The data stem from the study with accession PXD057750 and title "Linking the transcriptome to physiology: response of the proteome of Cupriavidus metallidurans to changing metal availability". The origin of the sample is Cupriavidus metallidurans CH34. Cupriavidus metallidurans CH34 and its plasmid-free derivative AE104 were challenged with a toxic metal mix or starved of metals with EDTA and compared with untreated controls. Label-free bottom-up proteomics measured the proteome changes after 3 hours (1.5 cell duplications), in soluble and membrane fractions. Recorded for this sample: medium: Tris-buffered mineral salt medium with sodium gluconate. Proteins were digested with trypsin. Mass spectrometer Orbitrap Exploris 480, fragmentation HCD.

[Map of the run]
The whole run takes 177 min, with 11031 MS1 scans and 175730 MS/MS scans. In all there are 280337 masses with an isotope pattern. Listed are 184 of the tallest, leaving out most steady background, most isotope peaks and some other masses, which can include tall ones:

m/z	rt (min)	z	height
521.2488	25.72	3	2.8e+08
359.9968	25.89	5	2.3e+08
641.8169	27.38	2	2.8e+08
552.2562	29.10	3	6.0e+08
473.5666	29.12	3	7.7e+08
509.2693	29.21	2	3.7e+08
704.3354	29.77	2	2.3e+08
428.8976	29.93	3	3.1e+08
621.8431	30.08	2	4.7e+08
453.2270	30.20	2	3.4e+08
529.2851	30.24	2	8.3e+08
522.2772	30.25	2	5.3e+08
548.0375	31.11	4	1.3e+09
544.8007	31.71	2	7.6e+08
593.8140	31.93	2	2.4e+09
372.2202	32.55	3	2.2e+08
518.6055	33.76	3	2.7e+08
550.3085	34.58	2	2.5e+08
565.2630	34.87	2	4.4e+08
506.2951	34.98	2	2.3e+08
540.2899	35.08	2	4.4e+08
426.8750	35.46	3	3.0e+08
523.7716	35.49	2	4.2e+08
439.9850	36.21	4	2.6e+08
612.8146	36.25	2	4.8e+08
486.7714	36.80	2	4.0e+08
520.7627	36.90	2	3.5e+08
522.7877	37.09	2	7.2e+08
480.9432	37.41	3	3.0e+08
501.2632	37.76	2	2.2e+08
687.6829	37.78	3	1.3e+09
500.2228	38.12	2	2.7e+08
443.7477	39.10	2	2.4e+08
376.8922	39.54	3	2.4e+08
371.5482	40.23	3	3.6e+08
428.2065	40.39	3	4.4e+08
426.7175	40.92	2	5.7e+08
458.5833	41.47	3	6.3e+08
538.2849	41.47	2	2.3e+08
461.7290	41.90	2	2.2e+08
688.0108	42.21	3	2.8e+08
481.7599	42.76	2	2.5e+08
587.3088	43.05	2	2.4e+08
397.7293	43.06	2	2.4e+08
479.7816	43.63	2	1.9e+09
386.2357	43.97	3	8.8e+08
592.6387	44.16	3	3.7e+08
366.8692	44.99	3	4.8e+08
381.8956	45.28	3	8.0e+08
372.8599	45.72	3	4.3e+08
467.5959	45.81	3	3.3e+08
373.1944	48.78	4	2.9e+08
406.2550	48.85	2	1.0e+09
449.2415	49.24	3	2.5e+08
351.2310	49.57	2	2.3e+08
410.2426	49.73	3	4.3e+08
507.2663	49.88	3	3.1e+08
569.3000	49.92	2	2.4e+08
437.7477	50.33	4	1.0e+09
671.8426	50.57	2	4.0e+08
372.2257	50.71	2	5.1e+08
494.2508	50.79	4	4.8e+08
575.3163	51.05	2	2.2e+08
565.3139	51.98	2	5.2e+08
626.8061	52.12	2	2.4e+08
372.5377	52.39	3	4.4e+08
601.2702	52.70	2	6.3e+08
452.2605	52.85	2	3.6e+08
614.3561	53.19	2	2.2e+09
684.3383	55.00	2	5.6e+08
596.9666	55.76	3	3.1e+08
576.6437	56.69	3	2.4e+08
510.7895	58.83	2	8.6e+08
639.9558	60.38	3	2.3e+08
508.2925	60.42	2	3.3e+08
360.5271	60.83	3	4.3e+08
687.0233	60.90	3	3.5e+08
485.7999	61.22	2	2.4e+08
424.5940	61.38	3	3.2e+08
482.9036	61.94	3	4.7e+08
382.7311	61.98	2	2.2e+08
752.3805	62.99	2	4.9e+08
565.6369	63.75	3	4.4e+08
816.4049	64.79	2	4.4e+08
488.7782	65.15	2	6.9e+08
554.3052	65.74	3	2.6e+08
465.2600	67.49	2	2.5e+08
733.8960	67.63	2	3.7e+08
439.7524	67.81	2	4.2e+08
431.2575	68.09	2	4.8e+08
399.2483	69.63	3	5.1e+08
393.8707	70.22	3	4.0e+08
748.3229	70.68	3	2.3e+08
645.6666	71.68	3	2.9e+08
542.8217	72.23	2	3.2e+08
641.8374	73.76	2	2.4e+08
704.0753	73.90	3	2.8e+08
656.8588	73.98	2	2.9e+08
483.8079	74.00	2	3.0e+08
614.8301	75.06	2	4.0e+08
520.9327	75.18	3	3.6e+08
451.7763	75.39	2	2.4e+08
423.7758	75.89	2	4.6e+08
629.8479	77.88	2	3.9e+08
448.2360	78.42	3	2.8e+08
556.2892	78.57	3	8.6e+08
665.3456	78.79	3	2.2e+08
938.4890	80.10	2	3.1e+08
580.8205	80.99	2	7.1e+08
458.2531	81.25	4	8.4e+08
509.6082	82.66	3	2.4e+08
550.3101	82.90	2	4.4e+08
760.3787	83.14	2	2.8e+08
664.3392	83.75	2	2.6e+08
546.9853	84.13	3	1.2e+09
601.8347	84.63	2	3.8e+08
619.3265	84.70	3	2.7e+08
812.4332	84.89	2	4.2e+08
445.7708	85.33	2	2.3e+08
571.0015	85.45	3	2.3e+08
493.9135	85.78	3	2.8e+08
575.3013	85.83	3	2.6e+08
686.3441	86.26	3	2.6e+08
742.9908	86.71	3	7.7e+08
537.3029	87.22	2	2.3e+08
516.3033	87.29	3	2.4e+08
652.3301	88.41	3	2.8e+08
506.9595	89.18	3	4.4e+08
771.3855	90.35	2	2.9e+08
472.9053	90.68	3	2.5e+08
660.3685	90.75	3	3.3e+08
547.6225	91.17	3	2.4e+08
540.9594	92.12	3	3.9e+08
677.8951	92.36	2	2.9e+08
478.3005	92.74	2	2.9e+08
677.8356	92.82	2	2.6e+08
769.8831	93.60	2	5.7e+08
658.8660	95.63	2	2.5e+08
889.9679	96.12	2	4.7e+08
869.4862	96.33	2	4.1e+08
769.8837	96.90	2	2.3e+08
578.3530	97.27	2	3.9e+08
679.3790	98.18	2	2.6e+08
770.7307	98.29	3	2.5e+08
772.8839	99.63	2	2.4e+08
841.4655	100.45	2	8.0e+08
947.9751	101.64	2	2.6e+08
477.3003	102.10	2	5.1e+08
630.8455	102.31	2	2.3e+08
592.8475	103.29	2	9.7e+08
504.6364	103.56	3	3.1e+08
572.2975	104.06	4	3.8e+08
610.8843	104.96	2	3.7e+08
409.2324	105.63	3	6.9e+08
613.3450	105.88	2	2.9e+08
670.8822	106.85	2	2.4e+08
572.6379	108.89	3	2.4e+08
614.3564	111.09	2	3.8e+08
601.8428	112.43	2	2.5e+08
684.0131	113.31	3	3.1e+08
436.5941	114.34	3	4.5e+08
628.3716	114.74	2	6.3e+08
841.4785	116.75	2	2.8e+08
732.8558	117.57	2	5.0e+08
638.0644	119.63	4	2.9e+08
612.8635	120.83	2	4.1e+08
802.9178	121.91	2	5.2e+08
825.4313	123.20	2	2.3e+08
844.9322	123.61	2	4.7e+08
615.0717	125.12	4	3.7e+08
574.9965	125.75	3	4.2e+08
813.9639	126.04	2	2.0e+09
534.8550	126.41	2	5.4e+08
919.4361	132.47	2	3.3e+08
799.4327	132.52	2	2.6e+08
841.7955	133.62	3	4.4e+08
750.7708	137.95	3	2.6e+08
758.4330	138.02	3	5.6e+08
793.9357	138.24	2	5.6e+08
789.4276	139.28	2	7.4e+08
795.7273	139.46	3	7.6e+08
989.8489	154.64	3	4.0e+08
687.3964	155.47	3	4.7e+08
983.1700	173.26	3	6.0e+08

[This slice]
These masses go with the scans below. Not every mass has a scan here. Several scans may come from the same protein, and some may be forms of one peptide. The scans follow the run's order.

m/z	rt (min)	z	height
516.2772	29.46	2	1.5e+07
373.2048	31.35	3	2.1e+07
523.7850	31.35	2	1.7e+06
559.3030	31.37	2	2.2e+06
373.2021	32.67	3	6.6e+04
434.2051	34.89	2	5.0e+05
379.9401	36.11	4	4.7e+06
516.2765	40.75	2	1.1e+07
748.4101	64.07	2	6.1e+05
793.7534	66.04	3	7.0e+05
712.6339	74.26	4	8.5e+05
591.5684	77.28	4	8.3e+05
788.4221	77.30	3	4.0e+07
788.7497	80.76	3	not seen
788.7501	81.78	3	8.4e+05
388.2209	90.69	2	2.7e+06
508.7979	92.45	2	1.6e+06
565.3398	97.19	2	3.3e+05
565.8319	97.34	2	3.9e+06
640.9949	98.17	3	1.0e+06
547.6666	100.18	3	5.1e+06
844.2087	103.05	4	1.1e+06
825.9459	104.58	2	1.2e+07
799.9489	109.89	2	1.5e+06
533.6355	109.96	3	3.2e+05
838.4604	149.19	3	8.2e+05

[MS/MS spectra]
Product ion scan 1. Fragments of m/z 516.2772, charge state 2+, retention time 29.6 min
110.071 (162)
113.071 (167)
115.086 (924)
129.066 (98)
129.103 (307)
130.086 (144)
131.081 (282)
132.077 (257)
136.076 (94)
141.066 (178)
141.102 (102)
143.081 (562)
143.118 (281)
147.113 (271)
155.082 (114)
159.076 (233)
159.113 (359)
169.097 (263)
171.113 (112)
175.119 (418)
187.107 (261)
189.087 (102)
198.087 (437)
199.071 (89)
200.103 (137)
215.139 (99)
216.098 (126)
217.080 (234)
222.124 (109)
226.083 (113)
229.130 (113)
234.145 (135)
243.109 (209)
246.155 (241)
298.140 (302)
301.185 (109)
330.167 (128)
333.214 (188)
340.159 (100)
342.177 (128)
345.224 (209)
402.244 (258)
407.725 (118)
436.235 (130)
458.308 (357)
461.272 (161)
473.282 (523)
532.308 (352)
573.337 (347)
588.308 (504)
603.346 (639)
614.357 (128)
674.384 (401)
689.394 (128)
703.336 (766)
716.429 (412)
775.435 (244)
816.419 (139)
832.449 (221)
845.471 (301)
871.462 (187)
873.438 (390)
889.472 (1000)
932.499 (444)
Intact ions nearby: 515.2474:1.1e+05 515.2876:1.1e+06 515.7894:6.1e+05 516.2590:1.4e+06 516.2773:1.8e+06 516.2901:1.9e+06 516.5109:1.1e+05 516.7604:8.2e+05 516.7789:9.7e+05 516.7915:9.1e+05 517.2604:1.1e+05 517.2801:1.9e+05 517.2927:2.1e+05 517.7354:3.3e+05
Assignment: AAGGTTDLVAR
Reliability: 99%
Source protein: Extra-cytoplasmic Solute Receptor (bug, Q1LQA1)
Assigned peaks: 115.09 is a2, 143.08 is b2, 175.12 is y1, 198.09 is int(GGT-18), 200.10 is b3, 216.10 is int(GGT), 229.13 is y2-17, 246.16 is y2, 330.17 is int(TDL), 340.16 is b5-18, 345.22 is y3, 407.73 is y8-18^2, 436.24 is y9-18^2, 458.31 is y4, 573.34 is y5, 674.38 is y6, 775.44 is y7, 832.45 is y8, 871.46 is y9-18, 889.47 is y9

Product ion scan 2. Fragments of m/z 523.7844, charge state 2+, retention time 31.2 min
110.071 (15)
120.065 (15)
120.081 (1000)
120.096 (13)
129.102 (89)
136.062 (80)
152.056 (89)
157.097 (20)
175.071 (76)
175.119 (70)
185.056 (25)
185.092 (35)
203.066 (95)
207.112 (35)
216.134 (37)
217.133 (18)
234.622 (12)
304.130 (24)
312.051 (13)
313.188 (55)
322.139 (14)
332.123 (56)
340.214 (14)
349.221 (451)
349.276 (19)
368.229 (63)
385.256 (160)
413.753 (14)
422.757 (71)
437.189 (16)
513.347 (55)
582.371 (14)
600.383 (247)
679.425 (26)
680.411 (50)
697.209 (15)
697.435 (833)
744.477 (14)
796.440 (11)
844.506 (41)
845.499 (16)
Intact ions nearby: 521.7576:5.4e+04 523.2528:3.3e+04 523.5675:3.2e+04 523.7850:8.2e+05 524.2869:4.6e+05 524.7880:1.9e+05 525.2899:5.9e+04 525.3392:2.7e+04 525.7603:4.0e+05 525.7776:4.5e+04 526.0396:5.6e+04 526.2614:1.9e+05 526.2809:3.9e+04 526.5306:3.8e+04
Assignment: DSFPSKPIR
Reliability: 99%
Source protein: Extra-cytoplasmic Solute Receptor (bug, Q1LQA1)
Assigned peaks: 120.08 is imm(F), 157.10 is int(PS-28), 175.07 is a2, 175.12 is y1, 185.06 is b2-18, 185.09 is int(PS), 203.07 is b2, 216.13 is int(SK), 313.19 is int(PSK), 322.14 is a3, 332.12 is b3-18, 340.21 is y6-18^2, 349.22 is y6^2, 368.23 is y3-17, 385.26 is y3, 413.75 is y7-18^2, 422.76 is y7^2, 513.35 is y4, 582.37 is y5-18, 600.38 is y5, 679.43 is y6-18, 680.41 is y6-17, 697.44 is y6, 844.51 is y7

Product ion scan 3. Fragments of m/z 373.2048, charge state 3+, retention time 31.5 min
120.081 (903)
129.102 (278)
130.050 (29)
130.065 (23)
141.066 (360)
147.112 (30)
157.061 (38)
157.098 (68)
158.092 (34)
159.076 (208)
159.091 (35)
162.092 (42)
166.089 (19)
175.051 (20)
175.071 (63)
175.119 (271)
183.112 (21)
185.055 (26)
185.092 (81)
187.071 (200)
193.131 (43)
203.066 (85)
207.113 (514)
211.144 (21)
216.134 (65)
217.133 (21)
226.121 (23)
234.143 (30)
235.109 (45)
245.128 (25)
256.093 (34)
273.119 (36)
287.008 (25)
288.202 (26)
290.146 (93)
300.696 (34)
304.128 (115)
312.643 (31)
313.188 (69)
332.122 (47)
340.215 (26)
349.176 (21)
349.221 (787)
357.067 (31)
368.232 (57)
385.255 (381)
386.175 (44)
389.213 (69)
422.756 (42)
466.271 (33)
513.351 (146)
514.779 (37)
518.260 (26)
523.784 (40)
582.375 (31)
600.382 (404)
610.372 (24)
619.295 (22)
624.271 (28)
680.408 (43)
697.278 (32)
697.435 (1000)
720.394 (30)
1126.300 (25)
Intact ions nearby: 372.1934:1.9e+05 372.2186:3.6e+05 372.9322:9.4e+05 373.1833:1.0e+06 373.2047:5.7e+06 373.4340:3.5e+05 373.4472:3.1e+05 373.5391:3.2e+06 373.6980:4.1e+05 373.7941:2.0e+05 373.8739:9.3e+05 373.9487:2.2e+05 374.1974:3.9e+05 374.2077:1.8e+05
Relative to scan 2, the neutral mass is about 71.04 Da heavier. The two peak together, so the shorter may have broken off the longer in the ion source. Shared peaks include scan 2's y1, y3, y4, y5, y6, y6^2 and y7^2.
Assignment: ADSFPSKPIR
Reliability: 99%
Source protein: Extra-cytoplasmic Solute Receptor (bug, Q1LQA1)
Assigned peaks: 120.08 is imm(F), 157.10 is int(PS-28), 158.09 is y1-17, 159.08 is a2, 175.07 is int(DS-28), 175.12 is y1, 185.06 is int(DS-18), 185.09 is int(PS), 187.07 is b2, 193.13 is y3^2, 203.07 is int(DS), 207.11 is int(SF-28), 211.14 is int(PI), 216.13 is int(SK), 217.13 is int(FP-28), 235.11 is int(SF), 245.13 is int(FP), 256.09 is b3-18, 288.20 is y2, 300.70 is y5^2, 313.19 is int(PSK), 340.22 is y6-18^2, 349.22 is y6^2, 368.23 is y3-17, 385.26 is y3, 422.76 is y7^2, 466.27 is y8^2, 513.35 is y4, 514.78 is y9-18^2, 523.78 is y9^2, 582.38 is y5-18, 600.38 is y5, 680.41 is y6-17, 697.44 is y6

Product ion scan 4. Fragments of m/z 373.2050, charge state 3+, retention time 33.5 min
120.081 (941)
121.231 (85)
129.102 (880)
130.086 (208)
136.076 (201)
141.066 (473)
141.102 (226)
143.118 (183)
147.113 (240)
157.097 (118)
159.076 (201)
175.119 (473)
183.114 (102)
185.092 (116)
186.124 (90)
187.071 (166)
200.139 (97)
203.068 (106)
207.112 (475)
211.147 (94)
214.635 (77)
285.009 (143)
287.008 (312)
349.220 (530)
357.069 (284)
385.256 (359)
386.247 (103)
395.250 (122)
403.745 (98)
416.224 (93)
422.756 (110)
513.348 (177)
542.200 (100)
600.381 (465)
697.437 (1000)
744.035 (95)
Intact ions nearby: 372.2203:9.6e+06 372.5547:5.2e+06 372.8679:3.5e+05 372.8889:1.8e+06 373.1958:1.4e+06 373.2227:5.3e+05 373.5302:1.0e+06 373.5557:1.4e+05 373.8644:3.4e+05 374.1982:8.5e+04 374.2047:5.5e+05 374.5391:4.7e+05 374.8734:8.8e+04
Same precursor as scan 3, but 2 min later. The peaks in common include scan 3's b2, y1, y3, y4, y5, y6, y6^2 and y7^2.
Assignment: ADSFPSKPIR
Reliability: 99%
Source protein: Extra-cytoplasmic Solute Receptor (bug, Q1LQA1)
Assigned peaks: 120.08 is imm(F), 157.10 is int(PS-28), 159.08 is a2, 175.12 is y1, 185.09 is int(PS), 187.07 is b2, 203.07 is int(DS), 349.22 is y6^2, 385.26 is y3, 422.76 is y7^2, 513.35 is y4, 600.38 is y5, 697.44 is y6

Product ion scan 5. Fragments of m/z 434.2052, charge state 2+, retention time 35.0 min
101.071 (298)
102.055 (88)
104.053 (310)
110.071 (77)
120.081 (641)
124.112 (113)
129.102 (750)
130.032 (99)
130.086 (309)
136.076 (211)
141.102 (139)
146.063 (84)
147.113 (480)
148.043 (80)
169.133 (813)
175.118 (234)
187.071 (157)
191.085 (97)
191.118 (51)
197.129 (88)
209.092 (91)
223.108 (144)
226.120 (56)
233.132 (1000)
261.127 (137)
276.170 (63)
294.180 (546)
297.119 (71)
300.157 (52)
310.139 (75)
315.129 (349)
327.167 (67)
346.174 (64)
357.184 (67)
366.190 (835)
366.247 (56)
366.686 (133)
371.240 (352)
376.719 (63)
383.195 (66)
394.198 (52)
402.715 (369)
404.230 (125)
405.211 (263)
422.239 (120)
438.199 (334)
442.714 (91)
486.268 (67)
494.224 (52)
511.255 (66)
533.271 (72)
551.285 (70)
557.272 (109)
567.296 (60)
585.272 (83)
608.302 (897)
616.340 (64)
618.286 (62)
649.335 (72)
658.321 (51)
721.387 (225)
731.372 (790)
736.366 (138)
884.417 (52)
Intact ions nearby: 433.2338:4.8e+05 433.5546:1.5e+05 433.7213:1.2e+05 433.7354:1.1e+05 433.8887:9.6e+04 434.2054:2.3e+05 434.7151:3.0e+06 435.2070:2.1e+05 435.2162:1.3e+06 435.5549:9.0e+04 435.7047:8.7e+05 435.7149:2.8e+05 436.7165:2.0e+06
Assignment: MSYDPVR
Reliability: 85%
Source protein: Extra-cytoplasmic Solute Receptor (bug, Q1LMD2)
Assigned peaks: 104.05 is imm(M), 136.08 is imm(Y), 175.12 is y1, 191.09 is a2, 371.24 is y3, 486.27 is y4, 649.34 is y5, 736.37 is y6

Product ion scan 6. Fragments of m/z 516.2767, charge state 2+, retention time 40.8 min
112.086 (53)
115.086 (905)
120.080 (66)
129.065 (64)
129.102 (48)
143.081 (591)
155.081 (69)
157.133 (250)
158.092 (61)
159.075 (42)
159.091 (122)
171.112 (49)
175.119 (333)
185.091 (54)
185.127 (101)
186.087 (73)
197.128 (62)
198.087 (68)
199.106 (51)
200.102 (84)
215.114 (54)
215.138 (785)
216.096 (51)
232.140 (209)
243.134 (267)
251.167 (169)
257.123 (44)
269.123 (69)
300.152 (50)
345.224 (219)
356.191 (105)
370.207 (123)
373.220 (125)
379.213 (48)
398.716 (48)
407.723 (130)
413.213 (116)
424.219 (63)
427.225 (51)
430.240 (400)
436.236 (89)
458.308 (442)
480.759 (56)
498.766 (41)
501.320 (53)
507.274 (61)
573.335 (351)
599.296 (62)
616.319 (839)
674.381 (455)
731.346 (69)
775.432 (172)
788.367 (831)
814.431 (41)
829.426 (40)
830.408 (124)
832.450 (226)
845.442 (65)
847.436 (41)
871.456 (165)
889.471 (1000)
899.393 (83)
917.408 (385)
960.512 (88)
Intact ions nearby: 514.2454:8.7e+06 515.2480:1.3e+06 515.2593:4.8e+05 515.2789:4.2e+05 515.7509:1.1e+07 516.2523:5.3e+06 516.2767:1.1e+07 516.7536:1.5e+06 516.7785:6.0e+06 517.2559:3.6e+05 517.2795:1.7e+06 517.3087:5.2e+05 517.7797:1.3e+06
Same precursor as scan 1, but 11 min later. Recurring here: that scan's y1, y3, y4, y5, y6, y7, y8 and y9.
Assignment: AAGGTTDLVAR
Reliability: 99%
Source protein: Extra-cytoplasmic Solute Receptor (bug, Q1LQA1)
Assigned peaks: 112.09 is imm(R-17), 115.09 is a2, 129.07 is int(AG), 143.08 is b2, 158.09 is y1-17, 159.08 is int(GT), 171.11 is int(VA), 175.12 is y1, 186.09 is int(AGG), 198.09 is int(GGT-18), 200.10 is b3, 216.10 is int(GGT), 257.12 is b4, 345.22 is y3, 379.21 is y7-18^2, 407.72 is y8-18^2, 436.24 is y9-18^2, 458.31 is y4, 480.76 is y10^2, 507.27 is p-18^2, 573.34 is y5, 674.38 is y6, 775.43 is y7, 832.45 is y8, 871.46 is y9-18, 889.47 is y9, 960.51 is y10

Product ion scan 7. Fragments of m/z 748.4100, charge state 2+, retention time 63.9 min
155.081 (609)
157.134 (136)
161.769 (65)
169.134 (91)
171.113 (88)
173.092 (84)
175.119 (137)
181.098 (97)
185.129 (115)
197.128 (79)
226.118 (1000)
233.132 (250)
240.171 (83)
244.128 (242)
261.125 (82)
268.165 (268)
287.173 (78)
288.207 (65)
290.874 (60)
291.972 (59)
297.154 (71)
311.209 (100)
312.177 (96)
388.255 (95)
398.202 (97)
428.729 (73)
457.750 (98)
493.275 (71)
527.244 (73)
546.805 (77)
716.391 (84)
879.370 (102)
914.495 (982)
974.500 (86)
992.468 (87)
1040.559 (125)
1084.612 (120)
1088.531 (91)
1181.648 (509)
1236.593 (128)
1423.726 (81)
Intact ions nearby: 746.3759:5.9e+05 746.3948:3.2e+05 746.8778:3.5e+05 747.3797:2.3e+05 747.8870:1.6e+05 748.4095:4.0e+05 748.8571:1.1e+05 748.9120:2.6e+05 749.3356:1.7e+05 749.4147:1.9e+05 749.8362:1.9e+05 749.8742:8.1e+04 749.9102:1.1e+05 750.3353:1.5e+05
Assignment: ATAAPGLPTAQEAGLK
Reliability: 90%
Source protein: Extra-cytoplasmic Solute Receptor (bug, Q1LMD2)
Assigned peaks: 155.08 is b2-18, 171.11 is int(GL), 173.09 is b2, 226.12 is b3-18, 244.13 is b3, 268.17 is int(PGL), 297.15 is b4-18, 388.26 is y4, 398.20 is int(PTAQ), 457.75 is y9^2, 527.24 is int(PTAQE), 716.39 is y7, 914.50 is y9, 1084.61 is y11, 1181.65 is y12

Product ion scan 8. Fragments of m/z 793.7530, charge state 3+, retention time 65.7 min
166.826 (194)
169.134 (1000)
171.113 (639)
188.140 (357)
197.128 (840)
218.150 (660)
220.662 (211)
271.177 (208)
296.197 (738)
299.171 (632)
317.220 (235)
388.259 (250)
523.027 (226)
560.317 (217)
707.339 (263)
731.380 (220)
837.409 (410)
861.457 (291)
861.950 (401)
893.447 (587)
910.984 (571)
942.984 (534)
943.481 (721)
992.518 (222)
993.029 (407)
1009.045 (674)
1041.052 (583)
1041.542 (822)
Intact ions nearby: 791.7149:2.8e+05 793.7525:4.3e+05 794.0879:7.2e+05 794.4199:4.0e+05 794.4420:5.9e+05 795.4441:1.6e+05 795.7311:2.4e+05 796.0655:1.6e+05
Assignment: LGQPVVIENRPGAGGNIGM(+15.99)DAVAK
Reliability: 90%
Source protein: Extra-cytoplasmic Solute Receptor (bug, Q1LQA1)
Assigned peaks: 171.11 is b2, 218.15 is y2, 271.18 is a3, 296.20 is int(PVV), 299.17 is b3, 317.22 is y3, 388.26 is y4, 707.34 is y7, 893.45 is y18^2, 910.98 is y19-64^2, 942.98 is y19^2, 943.48 is y19^2 isotope, 992.52 is y20^2, 993.03 is y20^2 isotope, 1009.05 is y21-64^2, 1041.05 is y21^2

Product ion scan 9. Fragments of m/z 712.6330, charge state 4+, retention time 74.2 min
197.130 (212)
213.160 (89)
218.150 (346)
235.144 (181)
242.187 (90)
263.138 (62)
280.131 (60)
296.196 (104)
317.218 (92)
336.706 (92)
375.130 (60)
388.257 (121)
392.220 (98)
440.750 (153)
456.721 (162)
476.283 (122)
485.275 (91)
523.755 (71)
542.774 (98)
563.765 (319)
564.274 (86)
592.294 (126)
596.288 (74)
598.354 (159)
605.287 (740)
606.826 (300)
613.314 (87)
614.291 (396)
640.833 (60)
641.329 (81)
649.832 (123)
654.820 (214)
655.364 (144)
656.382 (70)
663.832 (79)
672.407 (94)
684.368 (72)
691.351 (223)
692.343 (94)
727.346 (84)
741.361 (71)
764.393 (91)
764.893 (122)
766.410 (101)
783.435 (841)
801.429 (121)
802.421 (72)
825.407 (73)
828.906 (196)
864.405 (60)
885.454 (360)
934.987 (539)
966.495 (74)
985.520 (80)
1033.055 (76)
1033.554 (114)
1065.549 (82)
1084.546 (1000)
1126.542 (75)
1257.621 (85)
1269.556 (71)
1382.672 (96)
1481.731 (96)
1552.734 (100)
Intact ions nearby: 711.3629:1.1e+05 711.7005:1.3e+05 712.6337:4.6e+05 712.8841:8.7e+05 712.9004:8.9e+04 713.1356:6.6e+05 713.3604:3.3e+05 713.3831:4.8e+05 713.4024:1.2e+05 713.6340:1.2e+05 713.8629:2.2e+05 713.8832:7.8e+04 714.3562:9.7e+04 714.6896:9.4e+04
Assignment: VAEK(+57.02)LGQPVVIENRPGAGGNIGMDAVAK
Reliability: 45%
Runners-up: (+57.02)-VAEKLGQPVVIENRPGAGGNIGMDAVAK 25%
Source protein: Extra-cytoplasmic Solute Receptor (bug, Q1LQA1), if the peptide is right
Assigned peaks (top candidate): 218.15 is y2, 296.20 is int(PVV), 317.22 is y3, 388.26 is y4, 392.22 is b7^2, 440.75 is b8^2, 485.28 is b4, 598.35 is b5, 655.36 is b6, 691.35 is y7, 764.39 is y16^2, 764.89 is y16^2 isotope, 766.41 is b7-17, 783.44 is b7, 828.91 is y17^2, 885.45 is y18^2, 934.99 is y19^2, 1033.06 is y21^2, 1033.55 is y21^2 isotope, 1257.62 is y14

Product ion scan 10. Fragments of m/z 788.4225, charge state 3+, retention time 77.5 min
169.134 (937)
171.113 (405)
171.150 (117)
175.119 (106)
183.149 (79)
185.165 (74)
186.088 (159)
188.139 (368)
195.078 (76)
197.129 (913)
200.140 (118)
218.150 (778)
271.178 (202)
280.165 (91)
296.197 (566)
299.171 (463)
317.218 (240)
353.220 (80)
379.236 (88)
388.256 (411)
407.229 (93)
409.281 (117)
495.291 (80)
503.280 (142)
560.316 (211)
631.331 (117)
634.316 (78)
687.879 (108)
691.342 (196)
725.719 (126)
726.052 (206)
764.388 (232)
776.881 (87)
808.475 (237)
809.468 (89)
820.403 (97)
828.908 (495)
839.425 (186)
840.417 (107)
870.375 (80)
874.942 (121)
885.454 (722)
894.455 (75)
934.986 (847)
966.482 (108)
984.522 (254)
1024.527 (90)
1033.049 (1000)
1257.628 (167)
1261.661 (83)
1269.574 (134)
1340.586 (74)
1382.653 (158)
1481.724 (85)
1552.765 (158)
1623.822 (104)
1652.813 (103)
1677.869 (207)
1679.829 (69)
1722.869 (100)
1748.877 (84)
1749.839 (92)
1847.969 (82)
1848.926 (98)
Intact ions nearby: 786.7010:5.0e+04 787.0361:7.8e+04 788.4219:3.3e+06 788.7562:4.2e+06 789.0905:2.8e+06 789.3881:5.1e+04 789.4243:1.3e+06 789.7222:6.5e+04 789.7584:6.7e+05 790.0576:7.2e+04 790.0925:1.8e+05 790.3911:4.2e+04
Compared with scan 8, the neutral mass is about 15.99 Da lighter. The peaks in common include that scan's b2, b3, y2, y3 and y4. Moved by the same mass, divided by the ion's charge: scan 8's y7 to 691.34, y18^2 to 885.45, y19^2 to 934.99, y20^2 to 984.52, y21^2 to 1033.05.
Assignment: LGQPVVIENRPGAGGNIGMDAVAK
Reliability: 99%
Source protein: Extra-cytoplasmic Solute Receptor (bug, Q1LQA1)
Assigned peaks: 169.13 is int(PV-28), 171.11 is b2, 186.09 is int(GQ), 197.13 is int(PV), 200.14 is y2-18, 218.15 is y2, 271.18 is a3, 296.20 is int(PVV), 299.17 is b3, 317.22 is y3, 388.26 is y4, 409.28 is int(PVVI), 495.29 is b5, 503.28 is y5, 634.32 is y6, 691.34 is y7, 764.39 is y16^2, 820.40 is y17-17^2, 828.91 is y17^2, 885.45 is y18^2, 934.99 is y19^2, 984.52 is y20^2, 1024.53 is y21-17^2, 1033.05 is y21^2, 1257.63 is y14

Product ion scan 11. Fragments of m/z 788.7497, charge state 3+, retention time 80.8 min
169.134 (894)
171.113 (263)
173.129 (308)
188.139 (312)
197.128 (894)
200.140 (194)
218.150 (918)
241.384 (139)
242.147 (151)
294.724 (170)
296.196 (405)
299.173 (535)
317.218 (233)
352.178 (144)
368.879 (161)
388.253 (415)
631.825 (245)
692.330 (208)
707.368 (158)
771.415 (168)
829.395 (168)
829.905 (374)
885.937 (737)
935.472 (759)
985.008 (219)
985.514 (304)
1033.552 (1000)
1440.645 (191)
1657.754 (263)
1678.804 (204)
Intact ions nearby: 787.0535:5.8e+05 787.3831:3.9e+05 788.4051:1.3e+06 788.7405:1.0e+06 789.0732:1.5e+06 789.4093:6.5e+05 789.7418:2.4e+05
Relative to scan 10, the neutral mass is about 0.98 Da heavier. The peaks in common include that scan's b2, b3, y2, y3 and y4. Shifted by that mass, divided by the ion's charge: scan 10's y17^2 to 829.40, y18^2 to 885.94, y19^2 to 935.47, y20^2 to 985.01, y21^2 to 1033.55.
Assignment: LGQPVVIEN(+0.98)RPGAGGNIGMDAVAK
Reliability: 60%
Runners-up: LGQPVVIENRPGAGGN(+0.98)IGMDAVAK 10%
Source protein: Extra-cytoplasmic Solute Receptor (bug, Q1LQA1), if the peptide is right
Assigned peaks (top candidate): 169.13 is int(PV-28), 171.11 is b2, 197.13 is int(PV), 200.14 is y2-18, 218.15 is y2, 296.20 is int(PVV), 299.17 is b3, 317.22 is y3, 388.25 is y4, 707.37 is y15^2, 829.40 is y17^2, 885.94 is y18^2, 935.47 is y19^2, 985.01 is y20^2, 985.51 is y20^2 isotope, 1033.55 is y21^2

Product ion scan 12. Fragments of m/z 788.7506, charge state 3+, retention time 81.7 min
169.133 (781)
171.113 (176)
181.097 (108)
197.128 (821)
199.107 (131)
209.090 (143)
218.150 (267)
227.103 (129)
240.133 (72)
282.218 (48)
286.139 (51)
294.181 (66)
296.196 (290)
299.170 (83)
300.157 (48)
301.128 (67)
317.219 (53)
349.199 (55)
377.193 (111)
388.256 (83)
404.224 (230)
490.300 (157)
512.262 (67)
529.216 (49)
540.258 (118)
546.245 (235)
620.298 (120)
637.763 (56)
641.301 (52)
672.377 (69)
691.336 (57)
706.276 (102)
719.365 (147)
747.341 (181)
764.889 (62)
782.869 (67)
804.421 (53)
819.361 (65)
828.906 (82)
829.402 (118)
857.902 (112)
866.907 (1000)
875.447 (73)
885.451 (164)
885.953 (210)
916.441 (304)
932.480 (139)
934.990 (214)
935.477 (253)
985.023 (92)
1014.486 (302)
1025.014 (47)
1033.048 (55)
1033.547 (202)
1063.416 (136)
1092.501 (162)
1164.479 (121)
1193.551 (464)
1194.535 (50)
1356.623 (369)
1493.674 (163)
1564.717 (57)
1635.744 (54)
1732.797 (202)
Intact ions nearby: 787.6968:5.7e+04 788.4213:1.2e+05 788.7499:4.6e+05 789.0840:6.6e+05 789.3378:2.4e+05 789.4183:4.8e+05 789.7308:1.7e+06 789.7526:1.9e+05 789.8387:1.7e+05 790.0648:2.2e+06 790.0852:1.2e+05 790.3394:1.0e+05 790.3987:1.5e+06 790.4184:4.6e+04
Relative to scan 10, the neutral mass is about 0.98 Da heavier. The peaks in common include that scan's b2, b3, y2, y3, y4 and y7. Moved by the same mass, divided by the ion's charge: that scan's y16^2 to 764.89, y17^2 to 829.40, y18^2 to 885.95, y19^2 to 935.48, y20^2 to 985.02.
Assignment: LGQPVVIENRPGAGGN(+0.98)IGMDAVAK
Reliability: 55%
Runners-up: LGQPVVIEN(+0.98)RPGAGGNIGMDAVAK 35%
Source protein: Extra-cytoplasmic Solute Receptor (bug, Q1LQA1)
Assigned peaks (top candidate): 171.11 is b2, 218.15 is y2, 299.17 is b3, 317.22 is y3, 388.26 is y4, 691.34 is y7, 764.89 is y16^2, 804.42 is y8, 829.40 is y17^2, 885.95 is y18^2, 935.48 is y19^2, 985.02 is y20^2, 1025.01 is y21-17^2, 1033.55 is y21^2

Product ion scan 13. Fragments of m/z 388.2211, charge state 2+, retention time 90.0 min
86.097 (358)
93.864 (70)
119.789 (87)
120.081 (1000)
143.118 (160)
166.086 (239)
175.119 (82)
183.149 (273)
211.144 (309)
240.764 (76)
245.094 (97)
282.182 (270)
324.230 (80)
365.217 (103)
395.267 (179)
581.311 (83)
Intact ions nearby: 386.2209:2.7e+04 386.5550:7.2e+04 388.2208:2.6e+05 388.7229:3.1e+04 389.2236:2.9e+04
Assignment: LPIATNF
Reliability: 95%
Source protein: Large ribosomal subunit protein uL16 (rplP, Q1LI44)
Assigned peaks: 86.10 is imm(L/I), 120.08 is imm(F), 166.09 is y1, 183.15 is a2, 211.14 is b2, 282.18 is int(PIA), 324.23 is b3, 395.27 is b4

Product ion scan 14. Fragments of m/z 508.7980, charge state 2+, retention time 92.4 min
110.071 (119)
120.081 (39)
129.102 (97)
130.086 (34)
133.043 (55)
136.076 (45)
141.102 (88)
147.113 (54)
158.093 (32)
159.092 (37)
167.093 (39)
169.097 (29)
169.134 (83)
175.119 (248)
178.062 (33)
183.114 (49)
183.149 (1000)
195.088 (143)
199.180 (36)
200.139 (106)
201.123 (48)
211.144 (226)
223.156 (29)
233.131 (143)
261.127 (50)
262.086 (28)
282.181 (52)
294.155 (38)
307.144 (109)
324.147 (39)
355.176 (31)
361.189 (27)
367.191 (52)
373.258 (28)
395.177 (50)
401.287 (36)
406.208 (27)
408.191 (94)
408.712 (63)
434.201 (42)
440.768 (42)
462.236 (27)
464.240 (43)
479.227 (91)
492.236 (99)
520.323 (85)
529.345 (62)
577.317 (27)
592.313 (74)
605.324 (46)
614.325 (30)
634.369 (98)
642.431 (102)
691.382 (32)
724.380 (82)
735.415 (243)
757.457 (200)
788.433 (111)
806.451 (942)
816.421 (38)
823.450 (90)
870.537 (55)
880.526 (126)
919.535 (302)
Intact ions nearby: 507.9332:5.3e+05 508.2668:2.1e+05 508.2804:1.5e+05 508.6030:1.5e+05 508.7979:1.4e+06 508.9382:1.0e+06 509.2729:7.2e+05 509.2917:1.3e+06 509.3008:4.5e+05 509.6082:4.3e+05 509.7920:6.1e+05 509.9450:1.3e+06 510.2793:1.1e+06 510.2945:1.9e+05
Assignment: PIATNFVVR
Reliability: 99%
Source protein: Large ribosomal subunit protein uL16 (rplP, Q1LI44)
Assigned peaks: 120.08 is imm(F), 158.09 is y1-17, 175.12 is y1, 183.15 is a2, 211.14 is b2, 282.18 is b3, 361.19 is int(NFV), 373.26 is y3, 434.20 is int(ATNF), 462.24 is int(TNFV), 520.32 is y4, 634.37 is y5, 735.42 is y6, 788.43 is y7-18, 806.45 is y7, 919.54 is y8

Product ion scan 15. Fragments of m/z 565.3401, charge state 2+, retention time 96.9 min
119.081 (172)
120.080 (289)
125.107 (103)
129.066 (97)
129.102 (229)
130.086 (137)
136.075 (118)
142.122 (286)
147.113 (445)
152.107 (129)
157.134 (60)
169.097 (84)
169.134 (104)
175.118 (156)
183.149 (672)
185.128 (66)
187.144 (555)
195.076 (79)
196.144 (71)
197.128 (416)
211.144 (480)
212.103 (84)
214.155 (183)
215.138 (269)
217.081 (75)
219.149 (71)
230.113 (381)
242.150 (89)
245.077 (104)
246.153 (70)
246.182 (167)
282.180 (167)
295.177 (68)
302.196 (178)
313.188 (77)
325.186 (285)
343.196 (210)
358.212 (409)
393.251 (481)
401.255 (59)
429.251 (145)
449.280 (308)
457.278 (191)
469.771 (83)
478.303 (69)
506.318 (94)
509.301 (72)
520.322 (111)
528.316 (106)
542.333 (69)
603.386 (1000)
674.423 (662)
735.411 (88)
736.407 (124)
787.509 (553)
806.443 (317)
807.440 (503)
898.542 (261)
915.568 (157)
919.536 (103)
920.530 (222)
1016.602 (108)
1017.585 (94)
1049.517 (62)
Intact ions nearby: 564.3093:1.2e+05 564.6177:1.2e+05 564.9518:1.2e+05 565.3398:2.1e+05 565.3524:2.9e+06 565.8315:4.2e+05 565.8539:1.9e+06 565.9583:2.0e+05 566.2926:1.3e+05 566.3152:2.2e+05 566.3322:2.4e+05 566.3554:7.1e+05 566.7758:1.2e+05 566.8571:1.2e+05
Compared with scan 14, this peptide measures about 113.08 Da heavier. The peaks in common include scan 14's y1, y4, y6, y7 and y8.
Assignment: LPIATNFVVR
Reliability: 99%
Source protein: Large ribosomal subunit protein uL16 (rplP, Q1LI44)
Assigned peaks: 120.08 is imm(F), 175.12 is y1, 183.15 is a2, 211.14 is b2, 478.30 is b5-18, 520.32 is y4, 735.41 is y6, 806.44 is y7, 919.54 is y8, 1016.60 is y9
Probable second peptide in the scan: LTQLAPIFVK (2+, m/z 565.35): 147.11 is y1, 215.14 is b2, 246.18 is y2, 343.20 is b3, 393.25 is y3, 603.39 is y5, 674.42 is y6, 787.51 is y7, 915.57 is y8

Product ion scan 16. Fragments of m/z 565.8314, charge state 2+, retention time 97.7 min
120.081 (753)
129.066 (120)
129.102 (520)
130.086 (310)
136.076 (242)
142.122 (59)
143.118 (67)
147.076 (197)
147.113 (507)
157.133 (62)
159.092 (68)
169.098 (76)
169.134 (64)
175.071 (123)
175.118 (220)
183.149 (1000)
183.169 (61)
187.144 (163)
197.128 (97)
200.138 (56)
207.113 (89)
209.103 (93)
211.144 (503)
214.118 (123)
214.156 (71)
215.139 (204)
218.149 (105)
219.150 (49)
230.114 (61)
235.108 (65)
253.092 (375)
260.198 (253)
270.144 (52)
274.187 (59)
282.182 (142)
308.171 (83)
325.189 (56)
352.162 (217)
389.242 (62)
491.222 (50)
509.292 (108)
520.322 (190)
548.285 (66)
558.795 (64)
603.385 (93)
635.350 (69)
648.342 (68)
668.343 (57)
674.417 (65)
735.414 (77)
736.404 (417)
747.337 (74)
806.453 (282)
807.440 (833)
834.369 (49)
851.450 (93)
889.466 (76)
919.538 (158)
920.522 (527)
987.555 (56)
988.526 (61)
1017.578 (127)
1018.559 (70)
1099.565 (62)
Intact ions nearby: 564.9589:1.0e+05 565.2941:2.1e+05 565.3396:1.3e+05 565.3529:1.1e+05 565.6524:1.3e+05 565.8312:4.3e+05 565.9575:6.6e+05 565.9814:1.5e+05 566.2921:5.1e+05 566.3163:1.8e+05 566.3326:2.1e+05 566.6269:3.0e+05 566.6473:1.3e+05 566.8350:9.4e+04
Relative to scan 15, the neutral mass is about 0.98 Da heavier. Recurring here: that scan's b2, y1 and y4. Moved by the same mass: scan 15's y6 to 736.40, y7 to 807.44, y8 to 920.52, y9 to 1017.58.
Assignment: LPIATN(+0.98)FVVR
Reliability: 99%
Source protein: Large ribosomal subunit protein uL16 (rplP, Q1LI44)
Assigned peaks: 120.08 is imm(F), 175.12 is y1, 183.15 is a2, 211.14 is b2, 274.19 is y2, 282.18 is int(PIA), 509.29 is y9^2, 520.32 is y4, 635.35 is y5, 736.40 is y6, 807.44 is y7, 920.52 is y8, 1017.58 is y9

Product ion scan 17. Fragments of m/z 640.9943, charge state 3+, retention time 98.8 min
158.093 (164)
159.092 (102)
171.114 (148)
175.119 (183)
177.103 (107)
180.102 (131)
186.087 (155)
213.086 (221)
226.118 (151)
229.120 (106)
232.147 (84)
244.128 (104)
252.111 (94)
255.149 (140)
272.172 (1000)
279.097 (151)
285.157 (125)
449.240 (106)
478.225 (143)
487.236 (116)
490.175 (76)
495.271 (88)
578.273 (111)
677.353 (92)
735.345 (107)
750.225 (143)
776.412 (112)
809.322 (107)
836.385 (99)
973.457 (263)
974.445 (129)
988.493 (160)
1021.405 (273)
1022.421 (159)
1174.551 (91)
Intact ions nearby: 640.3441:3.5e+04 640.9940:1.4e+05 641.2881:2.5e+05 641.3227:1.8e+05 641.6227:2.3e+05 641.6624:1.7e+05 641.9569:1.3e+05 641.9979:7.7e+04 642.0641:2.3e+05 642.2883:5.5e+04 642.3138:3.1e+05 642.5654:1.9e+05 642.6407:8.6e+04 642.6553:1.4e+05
Assignment: unassigned

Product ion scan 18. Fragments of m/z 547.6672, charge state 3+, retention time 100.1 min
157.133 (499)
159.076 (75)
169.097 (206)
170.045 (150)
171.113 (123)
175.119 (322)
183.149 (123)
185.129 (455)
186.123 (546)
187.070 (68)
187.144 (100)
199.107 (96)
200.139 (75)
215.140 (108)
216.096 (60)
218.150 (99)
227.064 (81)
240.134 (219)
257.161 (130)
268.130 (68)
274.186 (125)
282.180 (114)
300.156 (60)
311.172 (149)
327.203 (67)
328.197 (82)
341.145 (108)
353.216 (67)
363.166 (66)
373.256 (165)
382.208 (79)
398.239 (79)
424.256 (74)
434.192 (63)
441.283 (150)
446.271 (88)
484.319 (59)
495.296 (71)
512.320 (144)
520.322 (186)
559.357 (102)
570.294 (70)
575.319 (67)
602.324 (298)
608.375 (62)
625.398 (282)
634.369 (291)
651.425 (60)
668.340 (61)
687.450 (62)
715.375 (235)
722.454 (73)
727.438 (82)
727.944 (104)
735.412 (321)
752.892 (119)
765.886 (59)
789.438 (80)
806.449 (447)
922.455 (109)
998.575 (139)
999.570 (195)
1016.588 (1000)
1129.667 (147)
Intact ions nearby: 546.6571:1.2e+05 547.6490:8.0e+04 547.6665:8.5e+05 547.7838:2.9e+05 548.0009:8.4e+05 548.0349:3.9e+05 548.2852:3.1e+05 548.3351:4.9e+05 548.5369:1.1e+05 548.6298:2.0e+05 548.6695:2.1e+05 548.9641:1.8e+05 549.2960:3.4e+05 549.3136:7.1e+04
Relative to scan 15, this peptide measures about 511.31 Da heavier. Recurring here: that scan's y1, y4, y6, y7 and y9. Shifted by that mass: scan 15's b2 to 722.45 (b7 here).
Assignment: LAAAK(+57.02)LPIATNFVVR
Reliability: 80%
Runners-up: (+57.02)-LAAAKLPIATNFVVR 5%
Source protein: Large ribosomal subunit protein uL16 (rplP, Q1LI44)
Assigned peaks (top candidate): 157.13 is a2, 175.12 is y1, 185.13 is b2, 216.10 is int(TN), 257.16 is y2-17, 274.19 is y2, 282.18 is int(PIA), 327.20 is b4, 328.20 is int(AAK(+57.02)), 353.22 is b7-17^2, 363.17 is int(TNF), 373.26 is y3, 441.28 is int(AAK(+57.02)L), 495.30 is b5-17, 512.32 is b5, 520.32 is y4, 608.38 is b6-17, 625.40 is b6, 634.37 is y5, 722.45 is b7, 735.41 is y6, 789.44 is y7-17, 806.45 is y7, 998.58 is y9-18, 999.57 is y9-17, 1016.59 is y9, 1129.67 is y10

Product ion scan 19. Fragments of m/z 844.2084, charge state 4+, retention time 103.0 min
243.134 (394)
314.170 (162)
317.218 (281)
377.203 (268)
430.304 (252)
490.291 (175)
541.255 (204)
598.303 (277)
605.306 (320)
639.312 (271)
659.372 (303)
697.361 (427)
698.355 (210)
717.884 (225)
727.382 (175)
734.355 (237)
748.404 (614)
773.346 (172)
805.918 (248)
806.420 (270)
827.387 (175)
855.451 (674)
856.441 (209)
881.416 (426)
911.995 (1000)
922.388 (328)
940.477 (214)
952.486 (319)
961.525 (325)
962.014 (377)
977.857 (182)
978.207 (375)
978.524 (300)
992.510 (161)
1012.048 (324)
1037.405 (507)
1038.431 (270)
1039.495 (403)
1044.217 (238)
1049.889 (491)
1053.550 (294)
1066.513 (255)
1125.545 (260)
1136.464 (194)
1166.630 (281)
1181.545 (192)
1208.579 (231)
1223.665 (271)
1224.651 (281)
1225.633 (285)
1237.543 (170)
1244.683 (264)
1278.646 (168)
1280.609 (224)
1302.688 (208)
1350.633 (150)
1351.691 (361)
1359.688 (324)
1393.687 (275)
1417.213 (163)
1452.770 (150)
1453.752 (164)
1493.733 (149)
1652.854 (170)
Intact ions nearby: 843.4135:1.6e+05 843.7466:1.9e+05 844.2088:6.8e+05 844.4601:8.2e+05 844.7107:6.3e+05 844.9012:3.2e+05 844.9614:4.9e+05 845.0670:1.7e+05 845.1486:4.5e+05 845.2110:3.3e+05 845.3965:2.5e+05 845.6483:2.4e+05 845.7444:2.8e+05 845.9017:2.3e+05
Assignment: LISEPLRDELGQTVIVDNRPGAGGNIGGDIVAK
Reliability: 99%
Source protein: Extra-cytoplasmic Solute Receptor (bug, Q1LMD2)
Assigned peaks: 317.22 is y3, 430.30 is y4, 659.37 is y7, 717.88 is b13-18^2, 748.40 is y16^2, 805.92 is y17^2, 806.42 is y17^2 isotope, 855.45 is y18^2, 912.00 is y19^2, 961.53 is y20^2, 977.86 is y29^3, 1012.05 is y21^2, 1049.89 is y31^3, 1053.55 is b9, 1166.63 is b10, 1223.67 is b11, 1244.68 is b24^2, 1452.77 is b13

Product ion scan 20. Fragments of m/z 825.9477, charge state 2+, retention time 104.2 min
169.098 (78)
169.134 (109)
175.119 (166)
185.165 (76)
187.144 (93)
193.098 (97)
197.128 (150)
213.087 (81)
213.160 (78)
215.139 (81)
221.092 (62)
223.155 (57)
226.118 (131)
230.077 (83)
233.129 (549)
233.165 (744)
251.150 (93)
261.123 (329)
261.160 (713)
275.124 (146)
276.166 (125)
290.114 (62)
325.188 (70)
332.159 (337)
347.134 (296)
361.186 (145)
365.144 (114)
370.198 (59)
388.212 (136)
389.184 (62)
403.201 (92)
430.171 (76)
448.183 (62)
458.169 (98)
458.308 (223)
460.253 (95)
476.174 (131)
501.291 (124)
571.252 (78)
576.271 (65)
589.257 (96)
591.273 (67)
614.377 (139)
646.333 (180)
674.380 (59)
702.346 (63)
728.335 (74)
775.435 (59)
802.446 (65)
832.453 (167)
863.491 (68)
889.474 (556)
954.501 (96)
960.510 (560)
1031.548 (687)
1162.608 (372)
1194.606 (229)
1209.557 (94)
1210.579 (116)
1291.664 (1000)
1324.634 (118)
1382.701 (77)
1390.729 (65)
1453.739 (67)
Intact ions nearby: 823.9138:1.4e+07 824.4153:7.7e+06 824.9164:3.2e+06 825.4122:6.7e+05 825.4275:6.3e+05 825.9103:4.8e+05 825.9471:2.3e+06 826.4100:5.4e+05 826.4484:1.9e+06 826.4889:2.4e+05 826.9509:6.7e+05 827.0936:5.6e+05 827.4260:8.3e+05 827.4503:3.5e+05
Relative to scan 1, this peptide measures about 619.34 Da heavier. Recurring here: that scan's y1, y4, y6, y7, y8 and y9.
Assignment: FIVPYAAGGTTDLVAR
Reliability: 99%
Source protein: Extra-cytoplasmic Solute Receptor (bug, Q1LQA1)
Assigned peaks: 169.13 is int(VP-28), 175.12 is y1, 185.17 is int(IV-28), 197.13 is int(VP), 213.16 is int(IV), 233.13 is int(PY-28), 233.17 is a2, 261.12 is int(PY), 261.16 is b2, 332.16 is int(PYA), 458.31 is y4, 646.33 is y13^2, 674.38 is y6, 775.44 is y7, 832.45 is y8, 889.47 is y9, 960.51 is y10, 1031.55 is y11, 1194.61 is y12, 1291.66 is y13, 1390.73 is y14

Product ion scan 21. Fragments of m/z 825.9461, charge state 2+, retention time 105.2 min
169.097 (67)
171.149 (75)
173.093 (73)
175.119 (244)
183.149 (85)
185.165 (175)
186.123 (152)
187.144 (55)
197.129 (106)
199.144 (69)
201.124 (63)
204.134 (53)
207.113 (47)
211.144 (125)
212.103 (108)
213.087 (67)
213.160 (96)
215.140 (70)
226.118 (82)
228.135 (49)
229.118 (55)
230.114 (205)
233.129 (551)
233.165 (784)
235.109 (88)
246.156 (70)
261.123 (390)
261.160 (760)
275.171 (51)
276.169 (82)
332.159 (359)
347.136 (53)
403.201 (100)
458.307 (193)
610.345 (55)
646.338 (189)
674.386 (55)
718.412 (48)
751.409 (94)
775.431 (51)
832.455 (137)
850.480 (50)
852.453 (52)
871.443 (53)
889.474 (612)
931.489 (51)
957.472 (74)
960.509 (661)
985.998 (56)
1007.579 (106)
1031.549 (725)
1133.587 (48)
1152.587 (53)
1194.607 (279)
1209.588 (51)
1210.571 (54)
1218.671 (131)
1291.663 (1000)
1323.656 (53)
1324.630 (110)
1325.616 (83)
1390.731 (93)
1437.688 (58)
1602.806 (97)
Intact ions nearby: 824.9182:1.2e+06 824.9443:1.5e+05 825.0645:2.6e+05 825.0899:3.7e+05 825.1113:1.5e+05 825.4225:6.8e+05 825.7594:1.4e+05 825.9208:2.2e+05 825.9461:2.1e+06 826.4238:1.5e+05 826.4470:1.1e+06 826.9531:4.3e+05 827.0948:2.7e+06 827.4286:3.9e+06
The same precursor as scan 20. The peaks in common include scan 20's y8, y9, y10, y11, y12, y13, y13^2 and y14.
Assignment: FIVPYAAGGTTDLVAR
Reliability: 99%
Source protein: Extra-cytoplasmic Solute Receptor (bug, Q1LQA1)
Assigned peaks: 175.12 is y1, 185.17 is int(IV-28), 197.13 is int(VP), 201.12 is int(DL-28), 207.11 is int(YA-28), 213.16 is int(IV), 229.12 is int(DL), 233.13 is int(PY-28), 233.17 is a2, 235.11 is int(YA), 246.16 is y2, 261.12 is int(PY), 261.16 is b2, 332.16 is int(PYA), 403.20 is int(PYAA), 458.31 is y4, 646.34 is y13^2, 674.39 is y6, 775.43 is y7, 832.46 is y8, 889.47 is y9, 960.51 is y10, 1031.55 is y11, 1194.61 is y12, 1291.66 is y13, 1390.73 is y14

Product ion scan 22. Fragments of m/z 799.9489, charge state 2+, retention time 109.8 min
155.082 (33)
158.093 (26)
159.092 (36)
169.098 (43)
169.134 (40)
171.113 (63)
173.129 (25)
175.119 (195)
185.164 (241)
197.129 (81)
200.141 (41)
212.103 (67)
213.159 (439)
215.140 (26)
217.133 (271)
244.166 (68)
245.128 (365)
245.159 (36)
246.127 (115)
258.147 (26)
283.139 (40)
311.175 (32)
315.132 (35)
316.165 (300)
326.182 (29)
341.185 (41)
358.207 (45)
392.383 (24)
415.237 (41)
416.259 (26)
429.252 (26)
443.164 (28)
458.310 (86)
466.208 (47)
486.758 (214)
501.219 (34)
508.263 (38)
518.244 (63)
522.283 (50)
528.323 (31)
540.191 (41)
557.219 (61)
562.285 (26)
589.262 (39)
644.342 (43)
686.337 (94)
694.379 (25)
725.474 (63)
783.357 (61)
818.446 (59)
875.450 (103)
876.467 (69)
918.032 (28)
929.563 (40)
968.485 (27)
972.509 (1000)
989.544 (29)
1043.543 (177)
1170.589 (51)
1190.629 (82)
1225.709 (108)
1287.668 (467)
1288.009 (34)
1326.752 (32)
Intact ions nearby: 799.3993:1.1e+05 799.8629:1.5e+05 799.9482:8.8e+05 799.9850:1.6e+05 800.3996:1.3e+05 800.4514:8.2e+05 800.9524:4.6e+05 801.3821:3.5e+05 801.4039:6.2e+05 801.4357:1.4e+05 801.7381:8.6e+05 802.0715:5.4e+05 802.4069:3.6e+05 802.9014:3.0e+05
Assignment: LVVPFAPGGSTDIVAR
Reliability: 99%
Source protein: Extra-cytoplasmic Solute Receptor (bug, Q1LMD2)
Assigned peaks: 155.08 is int(PG), 158.09 is y1-17, 169.10 is int(AP), 169.13 is int(VP-28), 171.11 is int(VA), 175.12 is y1, 185.16 is a2, 197.13 is int(VP), 212.10 is int(PGG), 213.16 is b2, 217.13 is int(PF-28), 245.13 is int(PF), 283.14 is int(APGG), 316.17 is int(PFA), 458.31 is y4, 486.76 is y10^2, 522.28 is y11^2, 644.34 is y13^2, 818.45 is y8, 875.45 is y9, 972.51 is y10, 1043.54 is y11, 1190.63 is y12, 1287.67 is y13

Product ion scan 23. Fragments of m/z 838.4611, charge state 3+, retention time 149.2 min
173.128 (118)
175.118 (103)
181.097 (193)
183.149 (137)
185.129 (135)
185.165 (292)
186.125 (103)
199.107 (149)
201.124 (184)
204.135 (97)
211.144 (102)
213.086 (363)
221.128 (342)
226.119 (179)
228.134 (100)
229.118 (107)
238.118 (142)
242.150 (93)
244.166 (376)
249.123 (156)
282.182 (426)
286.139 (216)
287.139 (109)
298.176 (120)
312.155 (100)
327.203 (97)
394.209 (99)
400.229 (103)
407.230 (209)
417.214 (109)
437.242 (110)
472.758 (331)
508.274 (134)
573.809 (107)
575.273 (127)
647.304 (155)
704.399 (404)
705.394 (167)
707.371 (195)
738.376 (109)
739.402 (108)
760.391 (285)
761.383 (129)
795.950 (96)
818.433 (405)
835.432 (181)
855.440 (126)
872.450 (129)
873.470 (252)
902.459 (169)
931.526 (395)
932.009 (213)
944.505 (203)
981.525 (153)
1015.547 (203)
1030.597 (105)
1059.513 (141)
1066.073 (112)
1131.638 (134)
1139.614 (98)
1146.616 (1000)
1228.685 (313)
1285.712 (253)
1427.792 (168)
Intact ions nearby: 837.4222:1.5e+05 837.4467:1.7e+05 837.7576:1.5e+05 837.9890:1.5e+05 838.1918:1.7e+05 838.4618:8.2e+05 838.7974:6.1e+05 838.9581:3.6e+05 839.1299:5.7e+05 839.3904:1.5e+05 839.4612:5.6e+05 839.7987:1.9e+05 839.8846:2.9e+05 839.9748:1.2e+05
Assignment: AAPDGYTLLLAAAGPTVINPSLYPK
Reliability: 99%
Source protein: Extra-cytoplasmic Solute Receptor (bug, Q1LMD2)
Assigned peaks: 226.12 is int(AGP), 244.17 is y2, 298.18 is int(PTV), 327.20 is int(VIN), 407.23 is y3, 647.30 is int(PDGYTL), 704.40 is y6, 705.39 is y14-18^2, 818.43 is y7, 902.46 is b9, 931.53 is y8, 1015.55 is b10, 1030.60 is y9, 1131.64 is y10, 1139.61 is b12-18, 1228.69 is y11, 1285.71 is y12, 1427.79 is y14

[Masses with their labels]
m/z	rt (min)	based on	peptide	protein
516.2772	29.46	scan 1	AAGGTTDLVAR	bug
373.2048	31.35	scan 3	ADSFPSKPIR	bug
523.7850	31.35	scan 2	DSFPSKPIR	bug
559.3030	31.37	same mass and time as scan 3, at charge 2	ADSFPSKPIR	bug
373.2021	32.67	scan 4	ADSFPSKPIR	bug
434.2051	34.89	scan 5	MSYDPVR	bug
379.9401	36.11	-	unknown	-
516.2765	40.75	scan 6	AAGGTTDLVAR	bug
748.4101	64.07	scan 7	ATAAPGLPTAQEAGLK	bug
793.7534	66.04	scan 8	LGQPVVIENRPGAGGNIGM(+15.99)DAVAK	bug
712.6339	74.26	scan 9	VAEK(+57.02)LGQPVVIENRPGAGGNIGMDAVAK (only a guess)	bug, if the peptide is right
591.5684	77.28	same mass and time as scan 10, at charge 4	LGQPVVIENRPGAGGNIGMDAVAK	bug
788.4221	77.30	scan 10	LGQPVVIENRPGAGGNIGMDAVAK	bug
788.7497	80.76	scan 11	LGQPVVIEN(+0.98)RPGAGGNIGMDAVAK (uncertain)	bug, if the peptide is right
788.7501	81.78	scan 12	LGQPVVIENRPGAGGN(+0.98)IGMDAVAK (site uncertain)	bug
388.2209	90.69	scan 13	LPIATNF	rplP
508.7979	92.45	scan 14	PIATNFVVR	rplP
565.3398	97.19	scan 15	LPIATNFVVR	rplP
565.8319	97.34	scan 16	LPIATN(+0.98)FVVR	rplP
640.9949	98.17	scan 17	unknown	-
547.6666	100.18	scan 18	LAAAK(+57.02)LPIATNFVVR (site uncertain)	rplP
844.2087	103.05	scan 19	LISEPLRDELGQTVIVDNRPGAGGNIGGDIVAK	bug
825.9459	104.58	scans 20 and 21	FIVPYAAGGTTDLVAR	bug
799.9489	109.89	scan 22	LVVPFAPGGSTDIVAR	bug
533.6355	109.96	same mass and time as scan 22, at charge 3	LVVPFAPGGSTDIVAR	bug
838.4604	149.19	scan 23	AAPDGYTLLLAAAGPTVINPSLYPK	bug

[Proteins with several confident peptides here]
- Scans 1, 2, 3, 4, 6, 8, 10, 12, 20 and 21: 5 peptides of Extra-cytoplasmic Solute Receptor (bug, Q1LQA1). These scans cover residues 30-55 and 65-88 of its 329 residues. Scans 9 and 11 may belong here too.
- Scans 5, 7, 19, 22 and 23: 5 peptides of Extra-cytoplasmic Solute Receptor (bug, Q1LMD2). These scans cover residues 35-115 and 231-246 of its 325 residues.
- Scans 13, 14, 15, 16 and 18: 4 peptides of Large ribosomal subunit protein uL16 (rplP, Q1LI44). These scans cover residues 120-134 of its 138 residues.